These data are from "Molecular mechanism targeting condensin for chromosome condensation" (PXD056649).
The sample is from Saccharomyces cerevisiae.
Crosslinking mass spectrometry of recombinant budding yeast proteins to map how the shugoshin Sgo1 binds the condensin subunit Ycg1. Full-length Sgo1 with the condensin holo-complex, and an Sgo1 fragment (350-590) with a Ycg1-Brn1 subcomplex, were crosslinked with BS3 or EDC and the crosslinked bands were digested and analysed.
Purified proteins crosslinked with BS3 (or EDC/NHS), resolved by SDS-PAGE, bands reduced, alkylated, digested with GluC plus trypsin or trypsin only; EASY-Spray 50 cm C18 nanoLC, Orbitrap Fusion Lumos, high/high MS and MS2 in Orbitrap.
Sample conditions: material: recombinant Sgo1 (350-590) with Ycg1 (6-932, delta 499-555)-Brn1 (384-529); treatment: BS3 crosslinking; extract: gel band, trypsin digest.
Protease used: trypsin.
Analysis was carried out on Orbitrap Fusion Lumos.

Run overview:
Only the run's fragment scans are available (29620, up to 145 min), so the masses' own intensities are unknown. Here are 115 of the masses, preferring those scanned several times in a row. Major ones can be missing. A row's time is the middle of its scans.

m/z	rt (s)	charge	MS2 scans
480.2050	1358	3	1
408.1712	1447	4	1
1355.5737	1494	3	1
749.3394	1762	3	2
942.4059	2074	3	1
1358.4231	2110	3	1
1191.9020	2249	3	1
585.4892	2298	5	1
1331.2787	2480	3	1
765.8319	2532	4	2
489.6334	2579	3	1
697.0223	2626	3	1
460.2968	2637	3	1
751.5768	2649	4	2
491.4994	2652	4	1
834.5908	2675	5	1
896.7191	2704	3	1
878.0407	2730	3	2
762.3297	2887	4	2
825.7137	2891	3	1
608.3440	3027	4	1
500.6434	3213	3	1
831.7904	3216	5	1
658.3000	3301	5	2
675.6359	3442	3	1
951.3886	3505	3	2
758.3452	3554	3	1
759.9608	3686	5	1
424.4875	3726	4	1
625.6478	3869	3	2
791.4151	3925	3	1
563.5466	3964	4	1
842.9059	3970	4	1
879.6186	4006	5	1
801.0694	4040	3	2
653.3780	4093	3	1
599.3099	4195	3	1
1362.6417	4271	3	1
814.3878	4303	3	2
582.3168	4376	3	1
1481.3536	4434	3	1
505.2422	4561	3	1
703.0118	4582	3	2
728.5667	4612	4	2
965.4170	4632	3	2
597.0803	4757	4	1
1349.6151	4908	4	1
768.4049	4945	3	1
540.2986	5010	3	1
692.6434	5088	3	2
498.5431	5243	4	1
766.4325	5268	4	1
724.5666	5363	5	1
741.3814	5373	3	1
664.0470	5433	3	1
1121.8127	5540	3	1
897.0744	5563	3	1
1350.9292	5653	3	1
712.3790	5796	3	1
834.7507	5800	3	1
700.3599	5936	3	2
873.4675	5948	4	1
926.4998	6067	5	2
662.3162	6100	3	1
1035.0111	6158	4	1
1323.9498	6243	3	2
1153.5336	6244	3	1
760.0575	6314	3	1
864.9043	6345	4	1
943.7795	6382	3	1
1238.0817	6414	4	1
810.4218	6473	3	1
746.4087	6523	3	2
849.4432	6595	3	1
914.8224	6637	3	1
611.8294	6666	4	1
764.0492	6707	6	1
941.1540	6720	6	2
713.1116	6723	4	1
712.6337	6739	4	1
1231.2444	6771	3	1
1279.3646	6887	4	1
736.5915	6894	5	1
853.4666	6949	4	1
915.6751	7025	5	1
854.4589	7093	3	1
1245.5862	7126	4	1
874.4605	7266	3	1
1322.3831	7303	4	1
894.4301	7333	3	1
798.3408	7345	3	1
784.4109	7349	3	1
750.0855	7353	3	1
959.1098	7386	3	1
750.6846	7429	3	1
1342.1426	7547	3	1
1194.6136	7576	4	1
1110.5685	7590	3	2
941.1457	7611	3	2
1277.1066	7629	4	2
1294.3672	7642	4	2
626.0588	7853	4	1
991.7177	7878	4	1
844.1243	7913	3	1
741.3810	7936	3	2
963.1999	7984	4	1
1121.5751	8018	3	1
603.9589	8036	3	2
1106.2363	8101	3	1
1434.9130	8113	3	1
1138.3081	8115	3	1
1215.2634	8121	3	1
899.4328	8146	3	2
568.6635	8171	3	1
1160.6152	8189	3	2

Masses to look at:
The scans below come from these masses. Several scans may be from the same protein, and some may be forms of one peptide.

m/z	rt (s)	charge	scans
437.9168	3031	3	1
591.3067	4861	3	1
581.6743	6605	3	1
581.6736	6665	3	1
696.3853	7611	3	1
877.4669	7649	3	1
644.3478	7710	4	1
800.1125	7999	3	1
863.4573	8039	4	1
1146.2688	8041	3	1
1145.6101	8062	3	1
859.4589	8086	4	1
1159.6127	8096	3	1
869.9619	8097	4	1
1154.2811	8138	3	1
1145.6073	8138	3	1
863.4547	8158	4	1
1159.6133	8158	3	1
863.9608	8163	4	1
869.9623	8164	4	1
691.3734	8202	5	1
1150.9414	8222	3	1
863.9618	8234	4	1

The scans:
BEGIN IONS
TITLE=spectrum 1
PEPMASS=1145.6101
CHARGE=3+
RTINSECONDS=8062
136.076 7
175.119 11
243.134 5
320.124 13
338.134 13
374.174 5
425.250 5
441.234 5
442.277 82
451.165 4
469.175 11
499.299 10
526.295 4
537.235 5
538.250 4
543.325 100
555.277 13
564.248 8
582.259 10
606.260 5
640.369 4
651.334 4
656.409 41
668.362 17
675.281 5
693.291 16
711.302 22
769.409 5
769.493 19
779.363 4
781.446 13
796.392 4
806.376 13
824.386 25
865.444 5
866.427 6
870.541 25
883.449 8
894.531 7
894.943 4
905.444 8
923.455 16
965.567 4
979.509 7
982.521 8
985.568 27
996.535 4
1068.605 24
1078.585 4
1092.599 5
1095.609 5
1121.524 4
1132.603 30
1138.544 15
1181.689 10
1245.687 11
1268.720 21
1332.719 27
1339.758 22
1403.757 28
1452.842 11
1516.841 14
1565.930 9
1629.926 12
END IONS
Peak assignments: 175.119 -> y1 +R | 442.277 -> y4 +PAV | 543.325 -> y5 +T | 656.409 -> y6 +I | 769.493 -> y7 +L | 870.541 -> y8 +T | 985.568 -> y9 +D | 1132.603 -> y10 +M[Oxidation] | 1245.687 -> y11 +L | 1332.719 -> y12 +S | 1403.757 -> y13 +A | 1516.841 -> y14 +I | 1629.926 -> y15 +L | 338.134 -> b3 +SSY | 469.175 -> b4 +M | 582.259 -> b5 +L | 711.302 -> b6 +E | 824.386 -> b7 +L | 923.455 -> b8 +V | 1138.544 -> b10 +NT | 425.250 -> y4-NH3 | 526.295 -> y5-NH3 | 1068.605 -> y10-CH4SO | 1181.689 -> y11-CH4SO | 1268.720 -> y12-CH4SO | 1339.758 -> y13-CH4SO | 1452.842 -> y14-CH4SO | 1565.930 -> y15-CH4SO | 320.124 -> b3-H2O | 451.165 -> b4-H2O | 564.248 -> b5-H2O | 693.291 -> b6-H2O | 806.376 -> b7-H2O | 905.444 -> b8-H2O | 1121.524 -> b10-NH3 | 796.392 -> a7 | 243.134 -> internal LE | 374.174 -> internal MLE | 441.234 -> internal PLTE | 537.235 -> internal YMLE | 555.277 -> internal PLTEN | 668.362 -> internal PLTENI | 136.076 -> Imm-Y
Sequence: SSYMLELVNTPLTENILIASLM[Oxidation]DTLITPAVR (high, 99%)
Source protein: Condensin complex subunit 3 (YCG1, Q06680)

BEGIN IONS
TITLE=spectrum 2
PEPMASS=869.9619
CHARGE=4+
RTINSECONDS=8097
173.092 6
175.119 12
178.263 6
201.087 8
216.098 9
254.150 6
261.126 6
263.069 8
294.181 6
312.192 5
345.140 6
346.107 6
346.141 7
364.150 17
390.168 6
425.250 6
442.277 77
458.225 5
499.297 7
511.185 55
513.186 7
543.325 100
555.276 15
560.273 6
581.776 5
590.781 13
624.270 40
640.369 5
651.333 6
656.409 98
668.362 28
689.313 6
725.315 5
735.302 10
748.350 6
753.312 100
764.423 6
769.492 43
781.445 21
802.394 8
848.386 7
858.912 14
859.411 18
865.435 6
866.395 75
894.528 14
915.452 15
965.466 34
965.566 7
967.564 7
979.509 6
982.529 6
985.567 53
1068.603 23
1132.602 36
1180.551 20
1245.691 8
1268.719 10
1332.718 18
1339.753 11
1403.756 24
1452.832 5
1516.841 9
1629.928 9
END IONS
Relative to scan 1, this peptide measures about 42.01 Da heavier. The peaks in common include scan 1's y7, y9, y10, y11, y12, y13, y14 and y15. Moved by the same mass: scan 1's b4 to 511.185, b5 to 624.270, b6 to 753.312, b7 to 866.395, b8 to 965.466.
Peak assignments: 175.119 -> y1 +R | 442.277 -> y4 +PAV | 543.325 -> y5 +T | 656.409 -> y6 +I | 769.492 -> y7 +L | 985.567 -> y9 +DT | 1132.602 -> y10 +M[Oxidation] | 1245.691 -> y11 +L | 1332.718 -> y12 +S | 1403.756 -> y13 +A | 1516.841 -> y14 +I | 1629.928 -> y15 +L | 511.185 -> b4 | 624.270 -> b5 +L | 753.312 -> b6 +E | 866.395 -> b7 +L | 965.466 -> b8 +V | 1180.551 -> b10 +NT | 425.250 -> y4-NH3 | 967.564 -> y9-H2O | 1068.603 -> y10-CH4SO | 1268.719 -> y12-CH4SO | 1339.753 -> y13-CH4SO | 1452.832 -> y14-CH4SO | 735.302 -> b6-H2O | 848.386 -> b7-H2O | 725.315 -> a6 | 216.098 -> internal NT | 261.126 -> internal LM[Oxidation] | 263.069 -> internal M[Oxidation]D | 294.181 -> internal TPL-H2O | 312.192 -> internal TPL | 345.140 -> internal TEN | 458.225 -> internal LTEN | 555.276 -> internal PLTEN | 668.362 -> internal PLTENI
Sequence: [Acetyl]-SSYMLELVNTPLTENILIASLM[Oxidation]DTLITPAVR (medium, 80%); else anything else (very low, 20%)
Source protein: Condensin complex subunit 3 (YCG1, Q06680), if the peptide is right

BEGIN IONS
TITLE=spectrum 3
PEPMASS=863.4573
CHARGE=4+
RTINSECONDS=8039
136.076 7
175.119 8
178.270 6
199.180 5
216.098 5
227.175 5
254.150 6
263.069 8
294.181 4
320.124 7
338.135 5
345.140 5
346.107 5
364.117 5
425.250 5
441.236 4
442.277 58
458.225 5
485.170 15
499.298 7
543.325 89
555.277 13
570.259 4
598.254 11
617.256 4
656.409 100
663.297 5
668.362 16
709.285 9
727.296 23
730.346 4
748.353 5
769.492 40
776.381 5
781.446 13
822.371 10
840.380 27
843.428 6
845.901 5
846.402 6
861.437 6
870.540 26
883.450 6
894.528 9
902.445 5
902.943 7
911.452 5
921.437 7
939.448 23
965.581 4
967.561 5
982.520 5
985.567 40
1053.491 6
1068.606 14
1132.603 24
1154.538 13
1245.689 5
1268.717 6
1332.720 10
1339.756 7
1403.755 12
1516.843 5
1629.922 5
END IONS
Compared with scan 1, this peptide measures about 15.99 Da heavier. Recurring here: that scan's y8, y9, y10, y11, y12, y13, y14 and y15. Moved by the same mass: that scan's b4 to 485.170, b5 to 598.254, b6 to 727.296, b7 to 840.380, b8 to 939.448.
Peak assignments: 175.119 -> y1 +R | 442.277 -> y4 +PAV | 543.325 -> y5 +T | 656.409 -> y6 +I | 769.492 -> y7 +L | 870.540 -> y8 +T | 985.567 -> y9 +D | 1132.603 -> y10 +M[Oxidation] | 1245.689 -> y11 +L | 1332.720 -> y12 +S | 1403.755 -> y13 +A | 1516.843 -> y14 +I | 1629.922 -> y15 +L | 338.135 -> b3 +SSY | 485.170 -> b4 +M[Oxidation] | 598.254 -> b5 +L | 727.296 -> b6 +E | 840.380 -> b7 +L | 939.448 -> b8 +V | 1053.491 -> b9 +N | 1154.538 -> b10 +T | 425.250 -> y4-NH3 | 967.561 -> y9-H2O | 1068.606 -> y10-CH4SO | 1268.717 -> y12-CH4SO | 1339.756 -> y13-CH4SO | 320.124 -> b3-H2O | 663.297 -> b6-CH4SO | 709.285 -> b6-H2O | 776.381 -> b7-CH4SO | 822.371 -> b7-H2O | 921.437 -> b8-H2O | 570.259 -> a5 | 911.452 -> a8 | 199.180 -> internal IL-CO | 216.098 -> internal NT | 227.175 -> internal IL | 263.069 -> internal M[Oxidation]D | 345.140 -> internal TEN | 346.107 -> internal M[Oxidation]DT-H2O | 364.117 -> internal M[Oxidation]DT | 441.236 -> internal PLTE | 458.225 -> internal LTEN | 555.277 -> internal PLTEN | 668.362 -> internal PLTENI | 136.076 -> Imm-Y
Sequence: SSYM[Oxidation]LELVNTPLTENILIASLM[Oxidation]DTLITPAVR (high, 99%)
Source protein: Condensin complex subunit 3 (YCG1, Q06680)

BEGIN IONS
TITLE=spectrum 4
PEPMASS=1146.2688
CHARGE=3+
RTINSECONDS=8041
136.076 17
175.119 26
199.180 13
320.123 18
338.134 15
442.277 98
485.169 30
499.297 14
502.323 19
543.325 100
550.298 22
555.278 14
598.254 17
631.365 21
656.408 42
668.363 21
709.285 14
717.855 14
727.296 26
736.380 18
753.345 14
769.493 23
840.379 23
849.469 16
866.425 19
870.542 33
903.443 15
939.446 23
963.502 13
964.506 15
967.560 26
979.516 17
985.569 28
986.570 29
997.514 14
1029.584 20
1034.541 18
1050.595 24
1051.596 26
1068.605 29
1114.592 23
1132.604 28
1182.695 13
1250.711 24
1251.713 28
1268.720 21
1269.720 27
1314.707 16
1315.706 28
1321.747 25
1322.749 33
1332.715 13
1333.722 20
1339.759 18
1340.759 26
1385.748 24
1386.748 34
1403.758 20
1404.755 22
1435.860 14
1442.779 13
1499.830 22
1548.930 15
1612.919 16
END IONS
Compared with scan 1, this peptide measures about 1.98 Da heavier. Recurring here: that scan's b3, y1, y4, y5, y6, y7, y8 and y9.
Peak assignments: 175.119 -> y1 +R | 442.277 -> y4 +PAV | 543.325 -> y5 +T | 656.408 -> y6 +I | 769.493 -> y7 +L | 870.542 -> y8 +T | 985.569 -> y9 +D | 338.134 -> b3 +SSY | 485.169 -> b4 +M[Oxidation] | 598.254 -> b5 +L | 727.296 -> b6 +E | 840.379 -> b7 +L | 939.446 -> b8 +V | 967.560 -> y9-H2O | 550.298 -> y10-NH3++ | 320.123 -> b3-H2O | 709.285 -> b6-H2O | 136.076 -> Imm-Y | 986.570 -> y9 M+1
Sequence: SSYM[Oxidation]LELVN[Deamidated]TPLTEN[Deamidated]ILIASLMDTLITPAVR (medium, 80%); else anything else (very low, 20%)
Source protein: Condensin complex subunit 3 (YCG1, Q06680), if the peptide is right

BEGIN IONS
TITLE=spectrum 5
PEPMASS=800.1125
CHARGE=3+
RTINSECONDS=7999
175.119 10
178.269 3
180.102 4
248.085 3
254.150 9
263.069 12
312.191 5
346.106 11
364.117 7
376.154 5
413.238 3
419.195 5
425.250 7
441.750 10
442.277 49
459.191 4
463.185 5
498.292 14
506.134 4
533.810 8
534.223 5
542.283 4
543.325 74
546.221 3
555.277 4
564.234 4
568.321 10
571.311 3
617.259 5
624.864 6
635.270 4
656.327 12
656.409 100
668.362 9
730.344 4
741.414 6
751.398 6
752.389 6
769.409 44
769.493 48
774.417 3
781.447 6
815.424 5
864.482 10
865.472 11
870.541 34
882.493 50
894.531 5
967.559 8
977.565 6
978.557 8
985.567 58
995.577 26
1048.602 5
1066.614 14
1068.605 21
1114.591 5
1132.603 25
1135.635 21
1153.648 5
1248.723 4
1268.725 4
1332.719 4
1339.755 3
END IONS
Relative to scan 1, this peptide measures about 1036.49 Da lighter. Shared peaks include scan 1's y4, y5, y6, y7, y8, y9, y10 and y12.
Peak assignments: 175.119 -> y1 +R | 442.277 -> y4 +PAV | 543.325 -> y5 +T | 656.409 -> y6 +I | 769.493 -> y7 +L | 870.541 -> y8 +T | 985.567 -> y9 +D | 1132.603 -> y10 +M[Oxidation] | 1332.719 -> y12 +SL | 312.191 -> b3 +TPL | 413.238 -> b4 +T | 542.283 -> b5 +E | 656.327 -> b6 +N | 769.409 -> b7 +I | 882.493 -> b8 +L | 995.577 -> b9 +I | 1066.614 -> b10 +A | 1153.648 -> b11 +S | 425.250 -> y4-NH3 | 967.559 -> y9-H2O | 1068.605 -> y10-CH4SO | 1114.591 -> y10-H2O | 1268.725 -> y12-CH4SO | 1339.755 -> y13-CH4SO | 751.398 -> b7-H2O | 752.389 -> b7-NH3 | 864.482 -> b8-H2O | 865.472 -> b8-NH3 | 977.565 -> b9-H2O | 978.557 -> b9-NH3 | 1048.602 -> b10-H2O | 1135.635 -> b11-H2O | 1248.723 -> b12-H2O | 741.414 -> a7 | 263.069 -> internal M[Oxidation]D | 346.106 -> internal M[Oxidation]DT-H2O | 364.117 -> internal M[Oxidation]DT | 376.154 -> internal LM[Oxidation]D | 419.195 -> internal ASLM[Oxidation] | 463.185 -> internal SLM[Oxidation]D | 555.277 -> internal PLTEN | 668.362 -> internal PLTENI
Sequence: TPLTENILIASLM[Oxidation]DTLITPAVR (high, 99%)
Source protein: Condensin complex subunit 3 (YCG1, Q06680)

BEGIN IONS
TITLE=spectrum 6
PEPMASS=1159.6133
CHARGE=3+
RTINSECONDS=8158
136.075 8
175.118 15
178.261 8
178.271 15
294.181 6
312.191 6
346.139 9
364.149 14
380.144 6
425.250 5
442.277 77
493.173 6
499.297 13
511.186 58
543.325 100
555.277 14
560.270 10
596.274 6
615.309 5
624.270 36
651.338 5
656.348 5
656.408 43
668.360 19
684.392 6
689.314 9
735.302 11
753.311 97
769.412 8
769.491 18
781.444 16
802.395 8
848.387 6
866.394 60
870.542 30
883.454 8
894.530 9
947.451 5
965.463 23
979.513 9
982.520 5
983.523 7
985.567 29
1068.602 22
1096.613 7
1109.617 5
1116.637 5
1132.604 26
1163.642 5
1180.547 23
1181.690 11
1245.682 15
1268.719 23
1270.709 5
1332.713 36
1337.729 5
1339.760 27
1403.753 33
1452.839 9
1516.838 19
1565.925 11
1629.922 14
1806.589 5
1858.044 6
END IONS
Against scan 3, the neutral mass is about 26.02 Da heavier. The peaks in common include scan 3's y8, y9, y10, y11, y12, y13, y14 and y15. Shifted by that mass: that scan's b4 to 511.186, b5 to 624.270, b6 to 753.311, b7 to 866.394, b8 to 965.463.
Peak assignments: 175.118 -> y1 +R | 442.277 -> y4 +PAV | 543.325 -> y5 +T | 656.408 -> y6 +I | 769.491 -> y7 +L | 870.542 -> y8 +T | 985.567 -> y9 +D | 1132.604 -> y10 +M[Oxidation] | 1245.682 -> y11 +L | 1332.713 -> y12 +S | 1403.753 -> y13 +A | 1516.838 -> y14 +I | 1629.922 -> y15 +L | 380.144 -> b3 +[Acetyl]-SSY | 511.186 -> b4 +M | 624.270 -> b5 +L | 753.311 -> b6 +E | 866.394 -> b7 +L | 965.463 -> b8 +V | 1180.547 -> b10 +NT | 425.250 -> y4-NH3 | 1068.602 -> y10-CH4SO | 1181.690 -> y11-CH4SO | 1268.719 -> y12-CH4SO | 1339.760 -> y13-CH4SO | 1452.839 -> y14-CH4SO | 1565.925 -> y15-CH4SO | 493.173 -> b4-H2O | 735.302 -> b6-H2O | 848.387 -> b7-H2O | 947.451 -> b8-H2O | 596.274 -> a5 | 294.181 -> internal TPL-H2O | 312.191 -> internal TPL | 555.277 -> internal PLTEN | 668.360 -> internal PLTENI | 136.075 -> Imm-Y
Sequence: [Acetyl]-SSYMLELVNTPLTENILIASLM[Oxidation]DTLITPAVR (fairly high, 90%)
Source protein: Condensin complex subunit 3 (YCG1, Q06680)

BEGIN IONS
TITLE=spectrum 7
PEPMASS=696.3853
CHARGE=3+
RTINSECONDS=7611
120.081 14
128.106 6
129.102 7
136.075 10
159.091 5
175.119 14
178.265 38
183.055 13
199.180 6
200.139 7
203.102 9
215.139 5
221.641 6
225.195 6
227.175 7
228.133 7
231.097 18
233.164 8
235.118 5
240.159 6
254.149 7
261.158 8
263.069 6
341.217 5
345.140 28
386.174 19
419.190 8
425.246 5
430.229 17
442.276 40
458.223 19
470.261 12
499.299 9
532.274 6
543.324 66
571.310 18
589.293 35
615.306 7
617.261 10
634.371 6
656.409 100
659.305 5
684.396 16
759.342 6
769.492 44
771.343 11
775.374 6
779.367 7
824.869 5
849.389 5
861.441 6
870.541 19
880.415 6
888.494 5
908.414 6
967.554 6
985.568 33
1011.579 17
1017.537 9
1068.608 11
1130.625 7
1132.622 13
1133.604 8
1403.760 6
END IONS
Compared with scan 5, the neutral mass is about 311.18 Da lighter. Recurring here: that scan's y1, y4, y5, y6, y7, y8 and y9. Moved by the same mass: that scan's b5 to 231.097 (b2 here), b6 to 345.140 (b3 here), b7 to 458.223 (b4 here), b8 to 571.310 (b5 here), b9 to 684.396 (b6 here).
Peak assignments: 175.119 -> y1 +R | 442.276 -> y4 +PAV | 221.641 -> y4++ | 543.324 -> y5 +T | 656.409 -> y6 +I | 769.492 -> y7 +L | 870.541 -> y8 +T | 985.568 -> y9 +D | 1403.760 -> y13 | 231.097 -> b2 +TE | 345.140 -> b3 +N | 458.223 -> b4 +I | 571.310 -> b5 +L | 684.396 -> b6 +I | 425.246 -> y4-NH3 | 967.554 -> y9-H2O | 1068.608 -> y10-CH4SO | 203.102 -> a2 | 430.229 -> a4 | 199.180 -> internal IL-CO | 200.139 -> internal NI-CO | 215.139 -> internal TL | 227.175 -> internal IL | 228.133 -> internal NI | 263.069 -> internal M[Oxidation]D | 341.217 -> internal NIL | 470.261 -> internal ENIL
Sequence: TENILIASLM[Oxidation]DTLITPAVR (high, 99%)
Source protein: Condensin complex subunit 3 (YCG1, Q06680)

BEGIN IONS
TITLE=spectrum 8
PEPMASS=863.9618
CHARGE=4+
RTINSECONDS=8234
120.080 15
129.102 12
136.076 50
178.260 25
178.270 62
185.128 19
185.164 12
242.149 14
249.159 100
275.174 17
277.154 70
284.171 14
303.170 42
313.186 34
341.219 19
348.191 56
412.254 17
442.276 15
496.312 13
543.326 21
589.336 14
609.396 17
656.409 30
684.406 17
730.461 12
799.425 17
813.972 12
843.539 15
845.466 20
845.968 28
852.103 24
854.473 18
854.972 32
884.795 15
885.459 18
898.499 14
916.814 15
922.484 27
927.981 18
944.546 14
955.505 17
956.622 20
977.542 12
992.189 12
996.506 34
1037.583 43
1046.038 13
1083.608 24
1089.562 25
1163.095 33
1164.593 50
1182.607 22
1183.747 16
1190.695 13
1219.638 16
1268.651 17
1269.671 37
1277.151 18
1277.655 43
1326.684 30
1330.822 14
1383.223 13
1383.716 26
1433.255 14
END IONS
Peak assignments: 284.171 -> y2 +HK | 684.406 -> y6 | 799.425 -> y7 +D | 898.499 -> y8 +V | 1083.608 -> y10 +GK | 1269.671 -> y12 +GE | 927.981 -> y18++ | 996.506 -> y19++ +H | 1046.038 -> y20++ +V | 1089.562 -> y21++ +S | 1163.095 -> y22++ +F | 1219.638 -> y23++ +I | 1277.151 -> y24++ +D | 1326.684 -> y25++ +V | 884.795 -> y25+++ | 1383.223 -> y26++ +I | 922.484 -> y26+++ | 955.505 -> y27+++ +V | 277.154 -> b2 +YI | 348.191 -> b3 +A | 589.336 -> b5 +LQ | 129.102 -> y1-H2O | 1268.651 -> y24-NH3++ | 249.159 -> a2 | 185.128 -> internal IA | 242.149 -> internal LQ | 313.186 -> internal ALQ | 341.219 -> internal LQV | 412.254 -> internal ALQV | 120.080 -> Imm-F | 136.076 -> Imm-Y | 1277.655 -> y24++ M+1 | 1383.716 -> y26++ M+1
Sequence: YIALQVIVDIFSVHGNTVVDGEGKVDSISLHK (high, 99%)
Source protein: Condensin complex subunit 3 (YCG1, Q06680)

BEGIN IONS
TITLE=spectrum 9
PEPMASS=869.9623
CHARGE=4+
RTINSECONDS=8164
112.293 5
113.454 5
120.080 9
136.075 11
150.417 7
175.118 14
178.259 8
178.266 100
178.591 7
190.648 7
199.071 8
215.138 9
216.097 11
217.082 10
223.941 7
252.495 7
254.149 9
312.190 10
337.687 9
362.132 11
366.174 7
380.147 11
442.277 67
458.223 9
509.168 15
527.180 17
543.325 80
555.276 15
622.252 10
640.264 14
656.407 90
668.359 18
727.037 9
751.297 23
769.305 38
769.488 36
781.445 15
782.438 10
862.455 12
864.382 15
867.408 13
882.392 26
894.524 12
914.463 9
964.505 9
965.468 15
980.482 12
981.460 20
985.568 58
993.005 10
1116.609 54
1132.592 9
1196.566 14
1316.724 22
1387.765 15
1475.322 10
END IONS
Same neutral mass as scan 6, in a different charge state and at about the same time. A modification may sit on another residue here, which would move the fragments between the two sites. Shared peaks include that scan's b3, y1, y4, y5, y6, y7 and y9.
Peak assignments: 175.118 -> y1 +R | 442.277 -> y4 +PAV | 543.325 -> y5 +T | 656.407 -> y6 +I | 769.488 -> y7 +L | 985.568 -> y9 +DT | 1116.609 -> y10 +M | 1316.724 -> y12 +SL | 1387.765 -> y13 +A | 217.082 -> b2 +[Acetyl]-SS | 380.147 -> b3 +Y | 527.180 -> b4 +M[Oxidation] | 640.264 -> b5 +L | 769.305 -> b6 +E | 882.392 -> b7 +L | 981.460 -> b8 +V | 199.071 -> b2-H2O | 362.132 -> b3-H2O | 509.168 -> b4-H2O | 622.252 -> b5-H2O | 751.297 -> b6-H2O | 864.382 -> b7-H2O | 215.138 -> internal LT | 216.097 -> internal NT | 312.190 -> internal TPL | 458.223 -> internal LTEN | 555.276 -> internal PLTEN | 668.359 -> internal PLTENI | 136.075 -> Imm-Y
Sequence: [Acetyl]-SSYM[Oxidation]LELVNTPLTENILIASLMDTLITPAVR (fairly high, 85%); else anything else (very low, 15%)
Source protein: Condensin complex subunit 3 (YCG1, Q06680)

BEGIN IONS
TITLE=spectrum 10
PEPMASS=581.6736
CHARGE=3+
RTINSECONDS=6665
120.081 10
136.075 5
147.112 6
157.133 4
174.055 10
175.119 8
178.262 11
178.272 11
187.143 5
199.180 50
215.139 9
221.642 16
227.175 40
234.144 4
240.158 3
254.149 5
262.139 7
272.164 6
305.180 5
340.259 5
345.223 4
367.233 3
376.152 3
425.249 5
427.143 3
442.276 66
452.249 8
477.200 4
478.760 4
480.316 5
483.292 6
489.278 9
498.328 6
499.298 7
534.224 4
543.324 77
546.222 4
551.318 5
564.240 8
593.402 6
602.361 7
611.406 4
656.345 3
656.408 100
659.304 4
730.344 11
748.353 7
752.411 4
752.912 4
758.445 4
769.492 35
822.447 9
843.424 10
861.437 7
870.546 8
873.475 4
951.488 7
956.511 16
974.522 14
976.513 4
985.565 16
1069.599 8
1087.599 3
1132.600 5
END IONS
Compared with scan 7, this peptide measures about 344.14 Da lighter. The peaks in common include that scan's y1, y4, y4++, y5, y6, y7, y8 and y9. Shifted by that mass: scan 7's b5 to 227.175 (b2 here), b6 to 340.259 (b3 here).
Peak assignments: 175.119 -> y1 +R | 345.223 -> y3 +AV | 442.276 -> y4 +P | 221.642 -> y4++ | 543.324 -> y5 +T | 272.164 -> y5++ | 656.408 -> y6 +I | 769.492 -> y7 +L | 870.546 -> y8 +T | 985.565 -> y9 +D | 1132.600 -> y10 +M[Oxidation] | 227.175 -> b2 +IL | 340.259 -> b3 +I | 498.328 -> b5 +AS | 611.406 -> b6 +L | 758.445 -> b7 +M[Oxidation] | 873.475 -> b8 +D | 974.522 -> b9 +T | 1087.599 -> b10 +L | 425.249 -> y4-NH3 | 480.316 -> b5-H2O | 593.402 -> b6-H2O | 956.511 -> b9-H2O | 1069.599 -> b10-H2O | 199.180 -> a2 | 187.143 -> internal TL-CO | 215.139 -> internal TL | 376.152 -> internal LM[Oxidation]D | 477.200 -> internal LM[Oxidation]DT
Sequence: ILIASLM[Oxidation]DTLITPAVR (high, 99%)
Source protein: Condensin complex subunit 3 (YCG1, Q06680)

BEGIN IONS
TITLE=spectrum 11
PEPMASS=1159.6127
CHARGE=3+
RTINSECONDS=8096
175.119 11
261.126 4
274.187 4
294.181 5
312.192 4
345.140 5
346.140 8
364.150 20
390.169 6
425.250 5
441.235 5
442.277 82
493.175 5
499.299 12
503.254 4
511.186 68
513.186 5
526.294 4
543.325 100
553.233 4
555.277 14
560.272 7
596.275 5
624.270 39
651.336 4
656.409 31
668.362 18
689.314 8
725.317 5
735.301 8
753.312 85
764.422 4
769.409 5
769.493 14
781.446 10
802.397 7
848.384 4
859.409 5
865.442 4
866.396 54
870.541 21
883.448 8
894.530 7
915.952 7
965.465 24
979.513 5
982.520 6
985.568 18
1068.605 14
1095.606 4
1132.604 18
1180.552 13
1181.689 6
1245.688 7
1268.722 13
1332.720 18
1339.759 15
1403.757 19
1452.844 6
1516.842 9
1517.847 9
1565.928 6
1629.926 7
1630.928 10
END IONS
The same precursor as scan 6. Recurring here: scan 6's y8, y9, y10, y11, y12, y13, y14 and y15.
Peak assignments: 175.119 -> y1 +R | 274.187 -> y2 +V | 442.277 -> y4 +PA | 543.325 -> y5 +T | 656.409 -> y6 +I | 769.493 -> y7 +L | 870.541 -> y8 +T | 985.568 -> y9 +D | 1132.604 -> y10 +M[Oxidation] | 1245.688 -> y11 +L | 1332.720 -> y12 +S | 1403.757 -> y13 +A | 1516.842 -> y14 +I | 1629.926 -> y15 +L | 511.186 -> b4 | 624.270 -> b5 +L | 753.312 -> b6 +E | 866.396 -> b7 +L | 965.465 -> b8 +V | 1180.552 -> b10 +NT | 425.250 -> y4-NH3 | 526.294 -> y5-NH3 | 1068.605 -> y10-CH4SO | 1181.689 -> y11-CH4SO | 1268.722 -> y12-CH4SO | 1339.759 -> y13-CH4SO | 1452.844 -> y14-CH4SO | 1565.928 -> y15-CH4SO | 493.175 -> b4-H2O | 735.301 -> b6-H2O | 848.384 -> b7-H2O | 596.275 -> a5 | 725.317 -> a6 | 261.126 -> internal LM[Oxidation] | 294.181 -> internal TPL-H2O | 312.192 -> internal TPL | 345.140 -> internal TEN | 441.235 -> internal PLTE | 555.277 -> internal PLTEN | 668.362 -> internal PLTENI | 1517.847 -> y14 M+1 | 1630.928 -> y15 M+1
Sequence: [Acetyl]-SSYMLELVNTPLTENILIASLM[Oxidation]DTLITPAVR (fairly high, 90%)
Source protein: Condensin complex subunit 3 (YCG1, Q06680)

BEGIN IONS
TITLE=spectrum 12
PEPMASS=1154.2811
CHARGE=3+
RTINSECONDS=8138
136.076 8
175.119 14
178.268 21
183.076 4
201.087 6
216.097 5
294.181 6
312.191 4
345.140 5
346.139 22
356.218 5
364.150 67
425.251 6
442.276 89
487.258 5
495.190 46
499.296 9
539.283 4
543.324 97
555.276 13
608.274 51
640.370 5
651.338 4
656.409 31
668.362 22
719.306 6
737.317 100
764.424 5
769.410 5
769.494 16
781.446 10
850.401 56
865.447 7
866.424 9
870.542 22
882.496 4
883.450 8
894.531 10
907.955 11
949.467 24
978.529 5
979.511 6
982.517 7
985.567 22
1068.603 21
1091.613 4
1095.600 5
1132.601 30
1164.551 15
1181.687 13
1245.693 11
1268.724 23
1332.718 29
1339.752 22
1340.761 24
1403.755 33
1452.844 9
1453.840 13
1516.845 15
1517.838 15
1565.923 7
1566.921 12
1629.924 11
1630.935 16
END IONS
Compared with scan 3, the neutral mass is about 10.02 Da heavier. Recurring here: scan 3's y8, y9, y10, y11, y12, y13, y14 and y15. Shifted by that mass: that scan's b4 to 495.190, b5 to 608.274, b6 to 737.317, b7 to 850.401, b8 to 949.467.
Peak assignments: 175.119 -> y1 +R | 442.276 -> y4 +PAV | 543.324 -> y5 +T | 656.409 -> y6 +I | 769.494 -> y7 +L | 870.542 -> y8 +T | 985.567 -> y9 +D | 1132.601 -> y10 +M[Oxidation] | 1245.693 -> y11 +L | 1332.718 -> y12 +S | 1403.755 -> y13 +A | 1516.845 -> y14 +I | 1629.924 -> y15 +L | 201.087 -> b2 +[Delta:H(2)C(2)]-SS | 364.150 -> b3 +Y | 495.190 -> b4 +M | 608.274 -> b5 +L | 737.317 -> b6 +E | 850.401 -> b7 +L | 949.467 -> b8 +V | 1164.551 -> b10 +NT | 425.251 -> y4-NH3 | 1068.603 -> y10-CH4SO | 1181.687 -> y11-CH4SO | 1268.724 -> y12-CH4SO | 1339.752 -> y13-CH4SO | 1452.844 -> y14-CH4SO | 1565.923 -> y15-CH4SO | 1091.613 -> y20-H2O++ | 183.076 -> b2-H2O | 346.139 -> b3-H2O | 719.306 -> b6-H2O | 216.097 -> internal NT | 294.181 -> internal TPL-H2O | 312.191 -> internal TPL | 345.140 -> internal TEN | 356.218 -> internal LEL | 487.258 -> internal MLEL | 555.276 -> internal PLTEN | 668.362 -> internal PLTENI | 136.076 -> Imm-Y | 1340.761 -> y13-CH4SO M+1 | 1453.840 -> y14-CH4SO M+1 | 1517.838 -> y14 M+1 | 1566.921 -> y15-CH4SO M+1 | 1630.935 -> y15 M+1
Sequence: [Delta:H(2)C(2)]-SSYMLELVNTPLTENILIASLM[Oxidation]DTLITPAVR (fairly high, 90%)
Source protein: Condensin complex subunit 3 (YCG1, Q06680)

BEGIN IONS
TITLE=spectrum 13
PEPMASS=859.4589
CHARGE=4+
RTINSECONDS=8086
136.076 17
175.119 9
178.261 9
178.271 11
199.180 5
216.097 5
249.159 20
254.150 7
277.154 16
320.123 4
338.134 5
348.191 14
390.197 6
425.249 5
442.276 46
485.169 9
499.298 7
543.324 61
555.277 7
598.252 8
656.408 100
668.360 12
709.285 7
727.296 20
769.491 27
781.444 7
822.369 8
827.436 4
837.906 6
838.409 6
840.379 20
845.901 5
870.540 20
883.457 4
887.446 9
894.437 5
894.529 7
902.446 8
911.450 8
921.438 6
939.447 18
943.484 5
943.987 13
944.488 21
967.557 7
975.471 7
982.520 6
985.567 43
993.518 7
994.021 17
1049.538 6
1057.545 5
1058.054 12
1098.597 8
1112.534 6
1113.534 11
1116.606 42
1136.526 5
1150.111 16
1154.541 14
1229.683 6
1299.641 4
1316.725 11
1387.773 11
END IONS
The same neutral mass as scan 1, at another charge and at about the same time. A modification may sit on another residue here, which would move the fragments between the two sites. Recurring here: that scan's b3, y1, y4, y5, y6, y7, y8 and y9.
Peak assignments: 175.119 -> y1 +R | 442.276 -> y4 +PAV | 543.324 -> y5 +T | 656.408 -> y6 +I | 769.491 -> y7 +L | 870.540 -> y8 +T | 985.567 -> y9 +D | 1116.606 -> y10 +M | 1229.683 -> y11 +L | 1316.725 -> y12 +S | 338.134 -> b3 +SSY | 485.169 -> b4 +M[Oxidation] | 598.252 -> b5 +L | 727.296 -> b6 +E | 840.379 -> b7 +L | 939.447 -> b8 +V | 1154.541 -> b10 +NT | 425.249 -> y4-NH3 | 967.557 -> y9-H2O | 1098.597 -> y10-H2O | 320.123 -> b3-H2O | 709.285 -> b6-H2O | 822.369 -> b7-H2O | 921.438 -> b8-H2O | 1136.526 -> b10-H2O | 911.450 -> a8 | 216.097 -> internal NT | 555.277 -> internal PLTEN | 668.360 -> internal PLTENI | 136.076 -> Imm-Y
Sequence: SSYM[Oxidation]LELVNTPLTENILIASLMDTLITPAVR (high, 99%)
Source protein: Condensin complex subunit 3 (YCG1, Q06680)

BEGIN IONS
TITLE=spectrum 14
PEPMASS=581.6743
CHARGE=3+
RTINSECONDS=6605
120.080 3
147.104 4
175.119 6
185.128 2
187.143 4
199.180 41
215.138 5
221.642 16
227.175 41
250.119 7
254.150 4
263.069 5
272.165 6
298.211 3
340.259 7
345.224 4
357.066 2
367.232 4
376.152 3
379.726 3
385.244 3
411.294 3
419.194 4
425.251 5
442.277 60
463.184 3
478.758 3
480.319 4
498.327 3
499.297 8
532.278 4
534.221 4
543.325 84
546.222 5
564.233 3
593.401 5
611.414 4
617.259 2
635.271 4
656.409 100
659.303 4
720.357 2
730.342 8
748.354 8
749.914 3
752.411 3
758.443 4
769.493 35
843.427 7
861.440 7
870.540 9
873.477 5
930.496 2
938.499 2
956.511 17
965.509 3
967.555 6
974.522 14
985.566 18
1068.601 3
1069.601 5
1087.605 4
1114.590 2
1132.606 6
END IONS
Same precursor as scan 10. The peaks in common include that scan's y4++, y5, y5++, y6, y7, y8, y9 and y10.
Peak assignments: 175.119 -> y1 +R | 345.224 -> y3 +AV | 442.277 -> y4 +P | 221.642 -> y4++ | 543.325 -> y5 +T | 272.165 -> y5++ | 656.409 -> y6 +I | 769.493 -> y7 +L | 870.540 -> y8 +T | 985.566 -> y9 +D | 1132.606 -> y10 +M[Oxidation] | 227.175 -> b2 +IL | 340.259 -> b3 +I | 411.294 -> b4 +A | 498.327 -> b5 +S | 611.414 -> b6 +L | 758.443 -> b7 +M[Oxidation] | 873.477 -> b8 +D | 974.522 -> b9 +T | 1087.605 -> b10 +L | 425.251 -> y4-NH3 | 967.555 -> y9-H2O | 1068.601 -> y10-CH4SO | 1114.590 -> y10-H2O | 749.914 -> y14-H2O++ | 480.319 -> b5-H2O | 593.401 -> b6-H2O | 956.511 -> b9-H2O | 1069.601 -> b10-H2O | 199.180 -> a2 | 185.128 -> internal IA | 187.143 -> internal TL-CO | 215.138 -> internal TL | 263.069 -> internal M[Oxidation]D | 298.211 -> internal LIA | 376.152 -> internal LM[Oxidation]D | 385.244 -> internal LIAS | 419.194 -> internal ASLM[Oxidation] | 463.184 -> internal SLM[Oxidation]D
Sequence: ILIASLM[Oxidation]DTLITPAVR (high, 99%)
Source protein: Condensin complex subunit 3 (YCG1, Q06680)

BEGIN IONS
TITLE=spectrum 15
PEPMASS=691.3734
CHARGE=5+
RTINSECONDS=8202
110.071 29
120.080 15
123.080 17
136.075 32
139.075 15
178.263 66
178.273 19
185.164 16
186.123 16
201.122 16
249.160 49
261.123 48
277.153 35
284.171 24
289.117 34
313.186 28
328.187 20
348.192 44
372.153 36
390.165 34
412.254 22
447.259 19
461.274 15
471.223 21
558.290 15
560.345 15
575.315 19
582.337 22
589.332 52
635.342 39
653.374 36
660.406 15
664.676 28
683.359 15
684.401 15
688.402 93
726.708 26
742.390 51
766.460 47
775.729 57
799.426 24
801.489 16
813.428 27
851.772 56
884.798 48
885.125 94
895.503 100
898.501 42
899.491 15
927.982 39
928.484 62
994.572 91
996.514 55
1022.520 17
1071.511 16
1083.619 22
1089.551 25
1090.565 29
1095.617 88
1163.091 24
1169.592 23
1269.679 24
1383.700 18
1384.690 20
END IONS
The same neutral mass as scan 8, in a different charge state. Recurring here: scan 8's y8, y10, y12, y18++, y19++, y21++, y22++ and y25+++.
Peak assignments: 284.171 -> y2 +HK | 684.401 -> y6 | 799.426 -> y7 +D | 898.501 -> y8 +V | 1083.619 -> y10 +GK | 1269.679 -> y12 +GE | 635.342 -> y12++ | 1384.690 -> y13 +D | 742.390 -> y14++ +V | 927.982 -> y18++ | 996.514 -> y19++ +H | 664.676 -> y19+++ | 1089.551 -> y21++ +SV | 726.708 -> y21+++ | 1163.091 -> y22++ +F | 775.729 -> y22+++ | 813.428 -> y23+++ +I | 851.772 -> y24+++ +D | 884.798 -> y25+++ +V | 277.153 -> b2 +YI | 348.192 -> b3 +A | 461.274 -> b4 +L | 589.332 -> b5 +Q | 688.402 -> b6 +V | 801.489 -> b7 +I | 249.160 -> a2 | 660.406 -> a6 | 186.123 -> internal GK | 201.122 -> internal TV | 313.186 -> internal ALQ | 328.187 -> internal IVD | 412.254 -> internal ALQV | 447.259 -> internal IFSV | 110.071 -> Imm-H | 120.080 -> Imm-F | 136.075 -> Imm-Y | 885.125 -> y25+++ M+1 | 928.484 -> y18++ M+1
Sequence: YIALQVIVDIFSVHGNTVVDGEGKVDSISLHK (high, 99%)
Source protein: Condensin complex subunit 3 (YCG1, Q06680)

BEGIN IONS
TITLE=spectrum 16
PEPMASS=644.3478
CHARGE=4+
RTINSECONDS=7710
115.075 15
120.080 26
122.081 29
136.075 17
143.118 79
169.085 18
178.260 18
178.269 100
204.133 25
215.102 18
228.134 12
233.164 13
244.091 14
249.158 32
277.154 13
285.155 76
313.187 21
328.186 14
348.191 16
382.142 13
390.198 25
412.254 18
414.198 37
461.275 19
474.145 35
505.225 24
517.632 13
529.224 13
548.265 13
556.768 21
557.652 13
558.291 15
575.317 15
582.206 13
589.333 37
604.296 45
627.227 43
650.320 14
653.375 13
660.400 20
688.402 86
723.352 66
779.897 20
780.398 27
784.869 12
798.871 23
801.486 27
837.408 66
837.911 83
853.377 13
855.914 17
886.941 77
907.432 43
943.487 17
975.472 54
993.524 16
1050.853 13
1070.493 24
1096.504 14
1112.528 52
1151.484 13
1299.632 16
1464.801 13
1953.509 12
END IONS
Peak assignments: 204.133 -> y2 +GK | 390.198 -> y4 +GE | 505.225 -> y5 +D | 604.296 -> y6 +V | 975.472 -> y10 | 1112.528 -> y11 +H | 556.768 -> y11++ | 723.352 -> y14++ +FSV | 779.897 -> y15++ +I | 837.408 -> y16++ +D | 886.941 -> y17++ +V | 943.487 -> y18++ +I | 277.154 -> b2 +YI | 348.191 -> b3 +A | 461.275 -> b4 +L | 589.333 -> b5 +Q | 688.402 -> b6 +V | 801.486 -> b7 +I | 249.158 -> a2 | 215.102 -> internal VD | 228.134 -> internal QV | 244.091 -> internal GEG | 313.187 -> internal ALQ | 328.186 -> internal IVD | 412.254 -> internal ALQV | 120.080 -> Imm-F | 136.075 -> Imm-Y | 780.398 -> y15++ M+1 | 837.911 -> y16++ M+1
Sequence: YIALQVIVDIFSVHGNTVVDGEGK selected as M+1 (high, 99%)
Source protein: Condensin complex subunit 3 (YCG1, Q06680)

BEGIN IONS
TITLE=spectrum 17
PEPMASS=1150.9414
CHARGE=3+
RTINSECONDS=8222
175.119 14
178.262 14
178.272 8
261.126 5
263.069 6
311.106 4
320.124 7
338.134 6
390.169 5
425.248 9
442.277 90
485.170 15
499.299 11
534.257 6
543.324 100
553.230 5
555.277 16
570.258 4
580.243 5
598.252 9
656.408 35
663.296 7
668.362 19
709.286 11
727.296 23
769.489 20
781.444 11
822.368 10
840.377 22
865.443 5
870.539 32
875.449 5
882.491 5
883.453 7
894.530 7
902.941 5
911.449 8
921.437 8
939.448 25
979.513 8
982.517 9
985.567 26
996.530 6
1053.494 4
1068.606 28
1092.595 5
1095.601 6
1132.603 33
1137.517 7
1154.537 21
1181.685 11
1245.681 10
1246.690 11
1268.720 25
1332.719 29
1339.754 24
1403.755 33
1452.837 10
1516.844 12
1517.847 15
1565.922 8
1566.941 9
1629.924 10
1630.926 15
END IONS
The same neutral mass as scan 3, in a different charge state, but 3 min later. Shared peaks include that scan's y8, y9, y10, y11, y12, y13, y14 and y15.
Peak assignments: 175.119 -> y1 +R | 442.277 -> y4 +PAV | 543.324 -> y5 +T | 656.408 -> y6 +I | 769.489 -> y7 +L | 870.539 -> y8 +T | 985.567 -> y9 +D | 1132.603 -> y10 +M[Oxidation] | 1245.681 -> y11 +L | 1332.719 -> y12 +S | 1403.755 -> y13 +A | 1516.844 -> y14 +I | 1629.924 -> y15 +L | 338.134 -> b3 +SSY | 485.170 -> b4 +M[Oxidation] | 598.252 -> b5 +L | 727.296 -> b6 +E | 840.377 -> b7 +L | 939.448 -> b8 +V | 1053.494 -> b9 +N | 1154.537 -> b10 +T | 425.248 -> y4-NH3 | 1068.606 -> y10-CH4SO | 1181.685 -> y11-CH4SO | 1268.720 -> y12-CH4SO | 1339.754 -> y13-CH4SO | 1452.837 -> y14-CH4SO | 1565.922 -> y15-CH4SO | 320.124 -> b3-H2O | 534.257 -> b5-CH4SO | 580.243 -> b5-H2O | 663.296 -> b6-CH4SO | 709.286 -> b6-H2O | 822.368 -> b7-H2O | 875.449 -> b8-CH4SO | 921.437 -> b8-H2O | 1137.517 -> b10-NH3 | 570.258 -> a5 | 911.449 -> a8 | 261.126 -> internal M[Oxidation]L | 263.069 -> internal M[Oxidation]D | 311.106 -> internal YM[Oxidation] | 390.169 -> internal M[Oxidation]LE | 553.230 -> internal YM[Oxidation]LE | 555.277 -> internal PLTEN | 668.362 -> internal PLTENI | 1246.690 -> y11 M+1 | 1517.847 -> y14 M+1 | 1630.926 -> y15 M+1
Sequence: SSYM[Oxidation]LELVNTPLTENILIASLM[Oxidation]DTLITPAVR (high, 99%)
Source protein: Condensin complex subunit 3 (YCG1, Q06680)

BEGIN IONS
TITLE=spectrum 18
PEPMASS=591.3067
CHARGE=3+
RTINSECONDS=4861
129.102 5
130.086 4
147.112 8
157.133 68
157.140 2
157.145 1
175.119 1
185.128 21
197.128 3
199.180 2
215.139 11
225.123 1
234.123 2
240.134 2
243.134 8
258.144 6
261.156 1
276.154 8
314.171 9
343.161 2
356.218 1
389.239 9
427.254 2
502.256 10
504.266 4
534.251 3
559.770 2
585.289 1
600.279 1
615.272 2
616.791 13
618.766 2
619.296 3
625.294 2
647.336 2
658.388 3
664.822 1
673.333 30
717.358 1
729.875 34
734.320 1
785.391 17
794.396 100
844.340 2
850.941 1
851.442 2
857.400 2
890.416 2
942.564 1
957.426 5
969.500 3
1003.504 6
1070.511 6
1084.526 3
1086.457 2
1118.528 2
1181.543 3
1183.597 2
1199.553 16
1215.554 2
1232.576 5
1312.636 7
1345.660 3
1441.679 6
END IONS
Peak assignments: 147.112 -> y1 +K | 276.154 -> y2 +E | 389.239 -> y3 +I | 504.266 -> y4 +D | 619.296 -> y5 +D | 734.320 -> y6 +D | 890.416 -> y7 +R | 1003.504 -> y8 +I | 502.256 -> y8++ | 1118.528 -> y9 +D | 559.770 -> y9++ | 1232.576 -> y10 +N | 616.791 -> y10++ | 1345.660 -> y11 +I | 673.333 -> y11++ | 729.875 -> y12++ +I | 794.396 -> y13++ +E | 850.941 -> y14++ +I | 185.128 -> b2 +AI | 314.171 -> b3 +E | 427.254 -> b4 +I | 129.102 -> y1-H2O | 130.086 -> y1-NH3 | 258.144 -> y2-H2O | 1215.554 -> y10-NH3 | 664.822 -> y11-NH3++ | 785.391 -> y13-H2O++ | 157.133 -> a2 | 215.139 -> internal IE-CO | 225.123 -> internal IE-H2O | 243.134 -> internal IE | 343.161 -> internal IND | 356.218 -> internal IEI | 851.442 -> y14++ M+1
Sequence: AIEIINDIRDDDIEK (high, 99%)
Source protein: Condensin complex subunit 3 (YCG1, Q06680)

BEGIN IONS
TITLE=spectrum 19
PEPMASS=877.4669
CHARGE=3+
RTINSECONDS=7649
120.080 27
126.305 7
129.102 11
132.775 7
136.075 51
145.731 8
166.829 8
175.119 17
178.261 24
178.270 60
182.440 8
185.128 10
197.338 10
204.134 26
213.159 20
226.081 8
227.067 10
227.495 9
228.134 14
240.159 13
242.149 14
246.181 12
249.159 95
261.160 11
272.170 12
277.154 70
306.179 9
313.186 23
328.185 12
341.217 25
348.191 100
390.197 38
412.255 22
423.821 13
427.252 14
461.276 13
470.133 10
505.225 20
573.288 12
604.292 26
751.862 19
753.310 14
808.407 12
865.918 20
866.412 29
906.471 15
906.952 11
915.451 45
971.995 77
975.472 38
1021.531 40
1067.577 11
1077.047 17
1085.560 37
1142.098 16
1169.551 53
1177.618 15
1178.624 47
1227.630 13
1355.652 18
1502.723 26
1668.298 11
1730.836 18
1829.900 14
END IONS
Relative to scan 8, the neutral mass is about 822.44 Da lighter. Recurring here: scan 8's b2 and b3. Moved by the same mass, divided by the ion's charge: scan 8's y22++ to 751.862 (y14++ here), y23++ to 808.407 (y15++ here), y24++ to 865.918 (y16++ here), y25++ to 915.451 (y17++ here), y26++ to 971.995 (y18++ here).
Peak assignments: 204.134 -> y2 +GK | 390.197 -> y4 +GE | 505.225 -> y5 +D | 604.292 -> y6 +V | 975.472 -> y10 | 1169.551 -> y11 +H[Carbamidomethyl] | 1355.652 -> y13 +SV | 1502.723 -> y14 +F | 751.862 -> y14++ | 808.407 -> y15++ +I | 1730.836 -> y16 +D | 865.918 -> y16++ | 1829.900 -> y17 +V | 915.451 -> y17++ | 971.995 -> y18++ +I | 1021.531 -> y19++ +V | 1085.560 -> y20++ +Q | 1142.098 -> y21++ +L | 1177.618 -> y22++ +A | 277.154 -> b2 +YI | 348.191 -> b3 +A | 461.276 -> b4 +L | 129.102 -> y1-H2O | 1077.047 -> y20-NH3++ | 249.159 -> a2 | 185.128 -> internal IA | 213.159 -> internal VI | 228.134 -> internal QV | 242.149 -> internal LQ | 261.160 -> internal IF | 313.186 -> internal ALQ | 328.185 -> internal IVD | 341.217 -> internal LQV | 412.255 -> internal ALQV | 427.252 -> internal VIVD | 120.080 -> Imm-F | 136.075 -> Imm-Y | 866.412 -> y16++ M+1
Sequence: YIALQVIVDIFSVH[Carbamidomethyl]GNTVVDGEGK (medium, 75%); else anything else (very low, 25%)
Source protein: Condensin complex subunit 3 (YCG1, Q06680), if the peptide is right

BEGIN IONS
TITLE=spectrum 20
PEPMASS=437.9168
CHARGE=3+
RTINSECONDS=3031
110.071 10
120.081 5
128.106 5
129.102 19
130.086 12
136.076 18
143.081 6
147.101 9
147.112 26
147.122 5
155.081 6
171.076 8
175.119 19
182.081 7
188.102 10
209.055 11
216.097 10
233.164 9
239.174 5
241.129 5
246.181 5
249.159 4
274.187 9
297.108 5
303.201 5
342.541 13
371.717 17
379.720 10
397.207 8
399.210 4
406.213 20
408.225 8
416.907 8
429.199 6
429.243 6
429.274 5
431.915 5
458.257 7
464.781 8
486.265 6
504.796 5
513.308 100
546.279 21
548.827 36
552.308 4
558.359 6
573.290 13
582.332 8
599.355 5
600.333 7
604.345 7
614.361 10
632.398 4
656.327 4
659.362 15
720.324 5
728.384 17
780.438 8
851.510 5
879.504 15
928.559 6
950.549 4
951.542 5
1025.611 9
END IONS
Peak assignments: 147.112 -> y1 +K | 246.181 -> y2 +V | 303.201 -> y3 +G | 928.559 -> y8 | 464.781 -> y8++ | 1025.611 -> y9 +P | 513.308 -> y9++ | 342.541 -> y9+++ | 548.827 -> y10++ +A | 599.355 -> y11++ +T | 216.097 -> b2 +NT | 129.102 -> y1-H2O | 130.086 -> y1-NH3 | 504.796 -> y9-NH3++ | 188.102 -> a2 | 431.915 -> prec-H2O+++
Sequence: NTAPNIRELGVK (high, 99%)
Source protein: Condensin complex subunit 3 (YCG1, Q06680)

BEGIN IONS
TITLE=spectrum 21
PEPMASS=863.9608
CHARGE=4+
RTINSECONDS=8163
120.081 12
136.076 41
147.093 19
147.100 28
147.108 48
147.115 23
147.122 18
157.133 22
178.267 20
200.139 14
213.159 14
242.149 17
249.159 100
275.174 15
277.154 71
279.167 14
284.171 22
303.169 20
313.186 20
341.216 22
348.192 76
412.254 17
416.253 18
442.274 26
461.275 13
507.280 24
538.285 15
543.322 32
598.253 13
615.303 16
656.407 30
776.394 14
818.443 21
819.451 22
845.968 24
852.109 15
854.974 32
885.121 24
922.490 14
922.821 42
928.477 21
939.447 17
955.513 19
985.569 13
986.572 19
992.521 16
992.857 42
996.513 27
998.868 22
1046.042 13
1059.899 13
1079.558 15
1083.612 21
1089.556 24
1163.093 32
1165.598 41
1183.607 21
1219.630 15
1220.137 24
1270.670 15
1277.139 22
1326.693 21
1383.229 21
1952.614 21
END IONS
Same precursor as scan 8. The peaks in common include that scan's y21++, y22++, y23++, y24++, y25++, y26++, y26+++ and y27+++.
Peak assignments: 147.115 -> y1 +K | 284.171 -> y2 +H | 1083.612 -> y10 | 996.513 -> y19++ | 1046.042 -> y20++ +V | 1089.556 -> y21++ +S | 1163.093 -> y22++ +F | 1219.630 -> y23++ +I | 1277.139 -> y24++ +D | 1326.693 -> y25++ +V | 1383.229 -> y26++ +I | 922.490 -> y26+++ | 955.513 -> y27+++ +V | 277.154 -> b2 +YI | 348.192 -> b3 +A | 461.275 -> b4 +L | 819.451 -> b15-H2O++ | 249.159 -> a2 | 313.186 -> internal ALQ | 341.216 -> internal LQV | 412.254 -> internal ALQV | 120.081 -> Imm-F | 136.076 -> Imm-Y | 922.821 -> y26+++ M+1 | 1220.137 -> y23++ M+1
Sequence: YIALQVIVDIFSVHGNTVVDGEGKVDSISLHK (fairly high, 90%)
Source protein: Condensin complex subunit 3 (YCG1, Q06680)

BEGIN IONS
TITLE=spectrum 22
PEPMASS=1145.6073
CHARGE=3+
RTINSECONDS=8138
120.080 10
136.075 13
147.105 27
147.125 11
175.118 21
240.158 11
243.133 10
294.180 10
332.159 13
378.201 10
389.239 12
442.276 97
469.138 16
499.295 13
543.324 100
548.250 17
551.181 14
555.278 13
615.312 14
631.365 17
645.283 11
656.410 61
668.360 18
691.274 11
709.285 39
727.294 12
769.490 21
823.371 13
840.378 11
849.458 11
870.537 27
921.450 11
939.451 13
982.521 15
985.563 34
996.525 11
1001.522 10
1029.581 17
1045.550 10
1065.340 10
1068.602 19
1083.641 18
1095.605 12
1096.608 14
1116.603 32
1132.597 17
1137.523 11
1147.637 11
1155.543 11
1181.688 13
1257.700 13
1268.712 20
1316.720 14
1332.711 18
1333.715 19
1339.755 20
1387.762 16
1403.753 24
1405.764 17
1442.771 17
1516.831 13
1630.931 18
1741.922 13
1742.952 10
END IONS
Same neutral mass as scan 13, at another charge. The peaks in common include scan 13's y4, y5, y6, y7, y8, y9, y10 and y12.
Peak assignments: 175.118 -> y1 +R | 442.276 -> y4 +PAV | 543.324 -> y5 +T | 656.410 -> y6 +I | 769.490 -> y7 +L | 870.537 -> y8 +T | 985.563 -> y9 +D | 1116.603 -> y10 +M | 1316.720 -> y12 +SL | 1387.762 -> y13 +A | 727.294 -> b6 | 840.378 -> b7 +L | 939.451 -> b8 +V | 709.285 -> b6-H2O | 243.133 -> internal LE | 555.278 -> internal PLTEN | 668.360 -> internal PLTENI | 136.075 -> Imm-Y
Sequence: SSYM[Oxidation]LELVNTPLTENILIASLMDTLITPAVR (fairly high, 90%)
Source protein: Condensin complex subunit 3 (YCG1, Q06680)

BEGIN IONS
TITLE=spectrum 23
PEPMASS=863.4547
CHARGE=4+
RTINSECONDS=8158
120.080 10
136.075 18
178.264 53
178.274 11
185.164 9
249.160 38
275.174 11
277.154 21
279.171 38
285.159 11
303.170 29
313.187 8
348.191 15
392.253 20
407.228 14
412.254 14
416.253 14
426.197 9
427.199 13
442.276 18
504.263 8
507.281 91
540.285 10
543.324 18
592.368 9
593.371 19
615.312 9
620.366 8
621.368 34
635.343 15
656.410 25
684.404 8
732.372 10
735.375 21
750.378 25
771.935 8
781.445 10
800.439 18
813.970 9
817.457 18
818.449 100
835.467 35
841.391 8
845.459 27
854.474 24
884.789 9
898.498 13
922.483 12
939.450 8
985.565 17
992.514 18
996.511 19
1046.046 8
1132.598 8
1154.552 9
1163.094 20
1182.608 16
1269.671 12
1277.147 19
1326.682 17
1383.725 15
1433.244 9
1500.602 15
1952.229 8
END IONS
The same precursor as scan 3, but 2 min later. Recurring here: scan 3's b8, b10, y4, y5, y6, y9 and y10.
Peak assignments: 442.276 -> y4 | 543.324 -> y5 +T | 656.410 -> y6 +I | 985.565 -> y9 +DTL | 1132.598 -> y10 +M[Oxidation] | 939.450 -> b8 | 1154.552 -> b10 +NT | 136.075 -> Imm-Y
Sequence: SSYM[Oxidation]LELVNTPLTENILIASLM[Oxidation]DTLITPAVR (low, 60%); else anything else (low, 40%)
Source protein: Condensin complex subunit 3 (YCG1, Q06680), if the peptide is right

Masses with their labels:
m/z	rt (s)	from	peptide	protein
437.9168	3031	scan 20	NTAPNIRELGVK	YCG1
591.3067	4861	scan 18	AIEIINDIRDDDIEK	YCG1
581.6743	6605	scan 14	ILIASLM[Oxidation]DTLITPAVR	YCG1
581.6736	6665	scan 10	ILIASLM[Oxidation]DTLITPAVR	YCG1
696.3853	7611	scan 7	TENILIASLM[Oxidation]DTLITPAVR	YCG1
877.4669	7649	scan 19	YIALQVIVDIFSVH[Carbamidomethyl]GNTVVDGEGK (uncertain)	YCG1, if the peptide is right
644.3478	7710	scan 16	YIALQVIVDIFSVHGNTVVDGEGK selected as M+1	YCG1
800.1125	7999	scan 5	TPLTENILIASLM[Oxidation]DTLITPAVR	YCG1
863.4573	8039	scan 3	SSYM[Oxidation]LELVNTPLTENILIASLM[Oxidation]DTLITPAVR	YCG1
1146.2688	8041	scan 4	SSYM[Oxidation]LELVN[Deamidated]TPLTEN[Deamidated]ILIASLMDTLITPAVR (uncertain)	YCG1, if the peptide is right
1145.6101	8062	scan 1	SSYMLELVNTPLTENILIASLM[Oxidation]DTLITPAVR	YCG1
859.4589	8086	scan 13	SSYM[Oxidation]LELVNTPLTENILIASLMDTLITPAVR	YCG1
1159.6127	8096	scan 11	[Acetyl]-SSYMLELVNTPLTENILIASLM[Oxidation]DTLITPAVR	YCG1
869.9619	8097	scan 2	[Acetyl]-SSYMLELVNTPLTENILIASLM[Oxidation]DTLITPAVR (uncertain)	YCG1, if the peptide is right
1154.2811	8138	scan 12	[Delta:H(2)C(2)]-SSYMLELVNTPLTENILIASLM[Oxidation]DTLITPAVR	YCG1
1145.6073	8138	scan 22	SSYM[Oxidation]LELVNTPLTENILIASLMDTLITPAVR	YCG1
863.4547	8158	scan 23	SSYM[Oxidation]LELVNTPLTENILIASLM[Oxidation]DTLITPAVR (uncertain)	YCG1, if the peptide is right
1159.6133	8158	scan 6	[Acetyl]-SSYMLELVNTPLTENILIASLM[Oxidation]DTLITPAVR	YCG1
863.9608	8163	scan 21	YIALQVIVDIFSVHGNTVVDGEGKVDSISLHK	YCG1
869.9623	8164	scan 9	[Acetyl]-SSYM[Oxidation]LELVNTPLTENILIASLMDTLITPAVR	YCG1
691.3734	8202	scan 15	YIALQVIVDIFSVHGNTVVDGEGKVDSISLHK	YCG1
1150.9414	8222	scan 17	SSYM[Oxidation]LELVNTPLTENILIASLM[Oxidation]DTLITPAVR	YCG1
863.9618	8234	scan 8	YIALQVIVDIFSVHGNTVVDGEGKVDSISLHK	YCG1

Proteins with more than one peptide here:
- Scans 1, 3, 5, 6, 7, 8, 9, 10, 11, 12, 13, 14, 15, 16, 17, 18, 20, 21 and 22: 8 peptides of Condensin complex subunit 3 (YCG1, Q06680). These scans cover residues 482-496, 582-624 and 657-688 of its 1035 residues. Scans 2, 4, 19 and 23 may belong here too.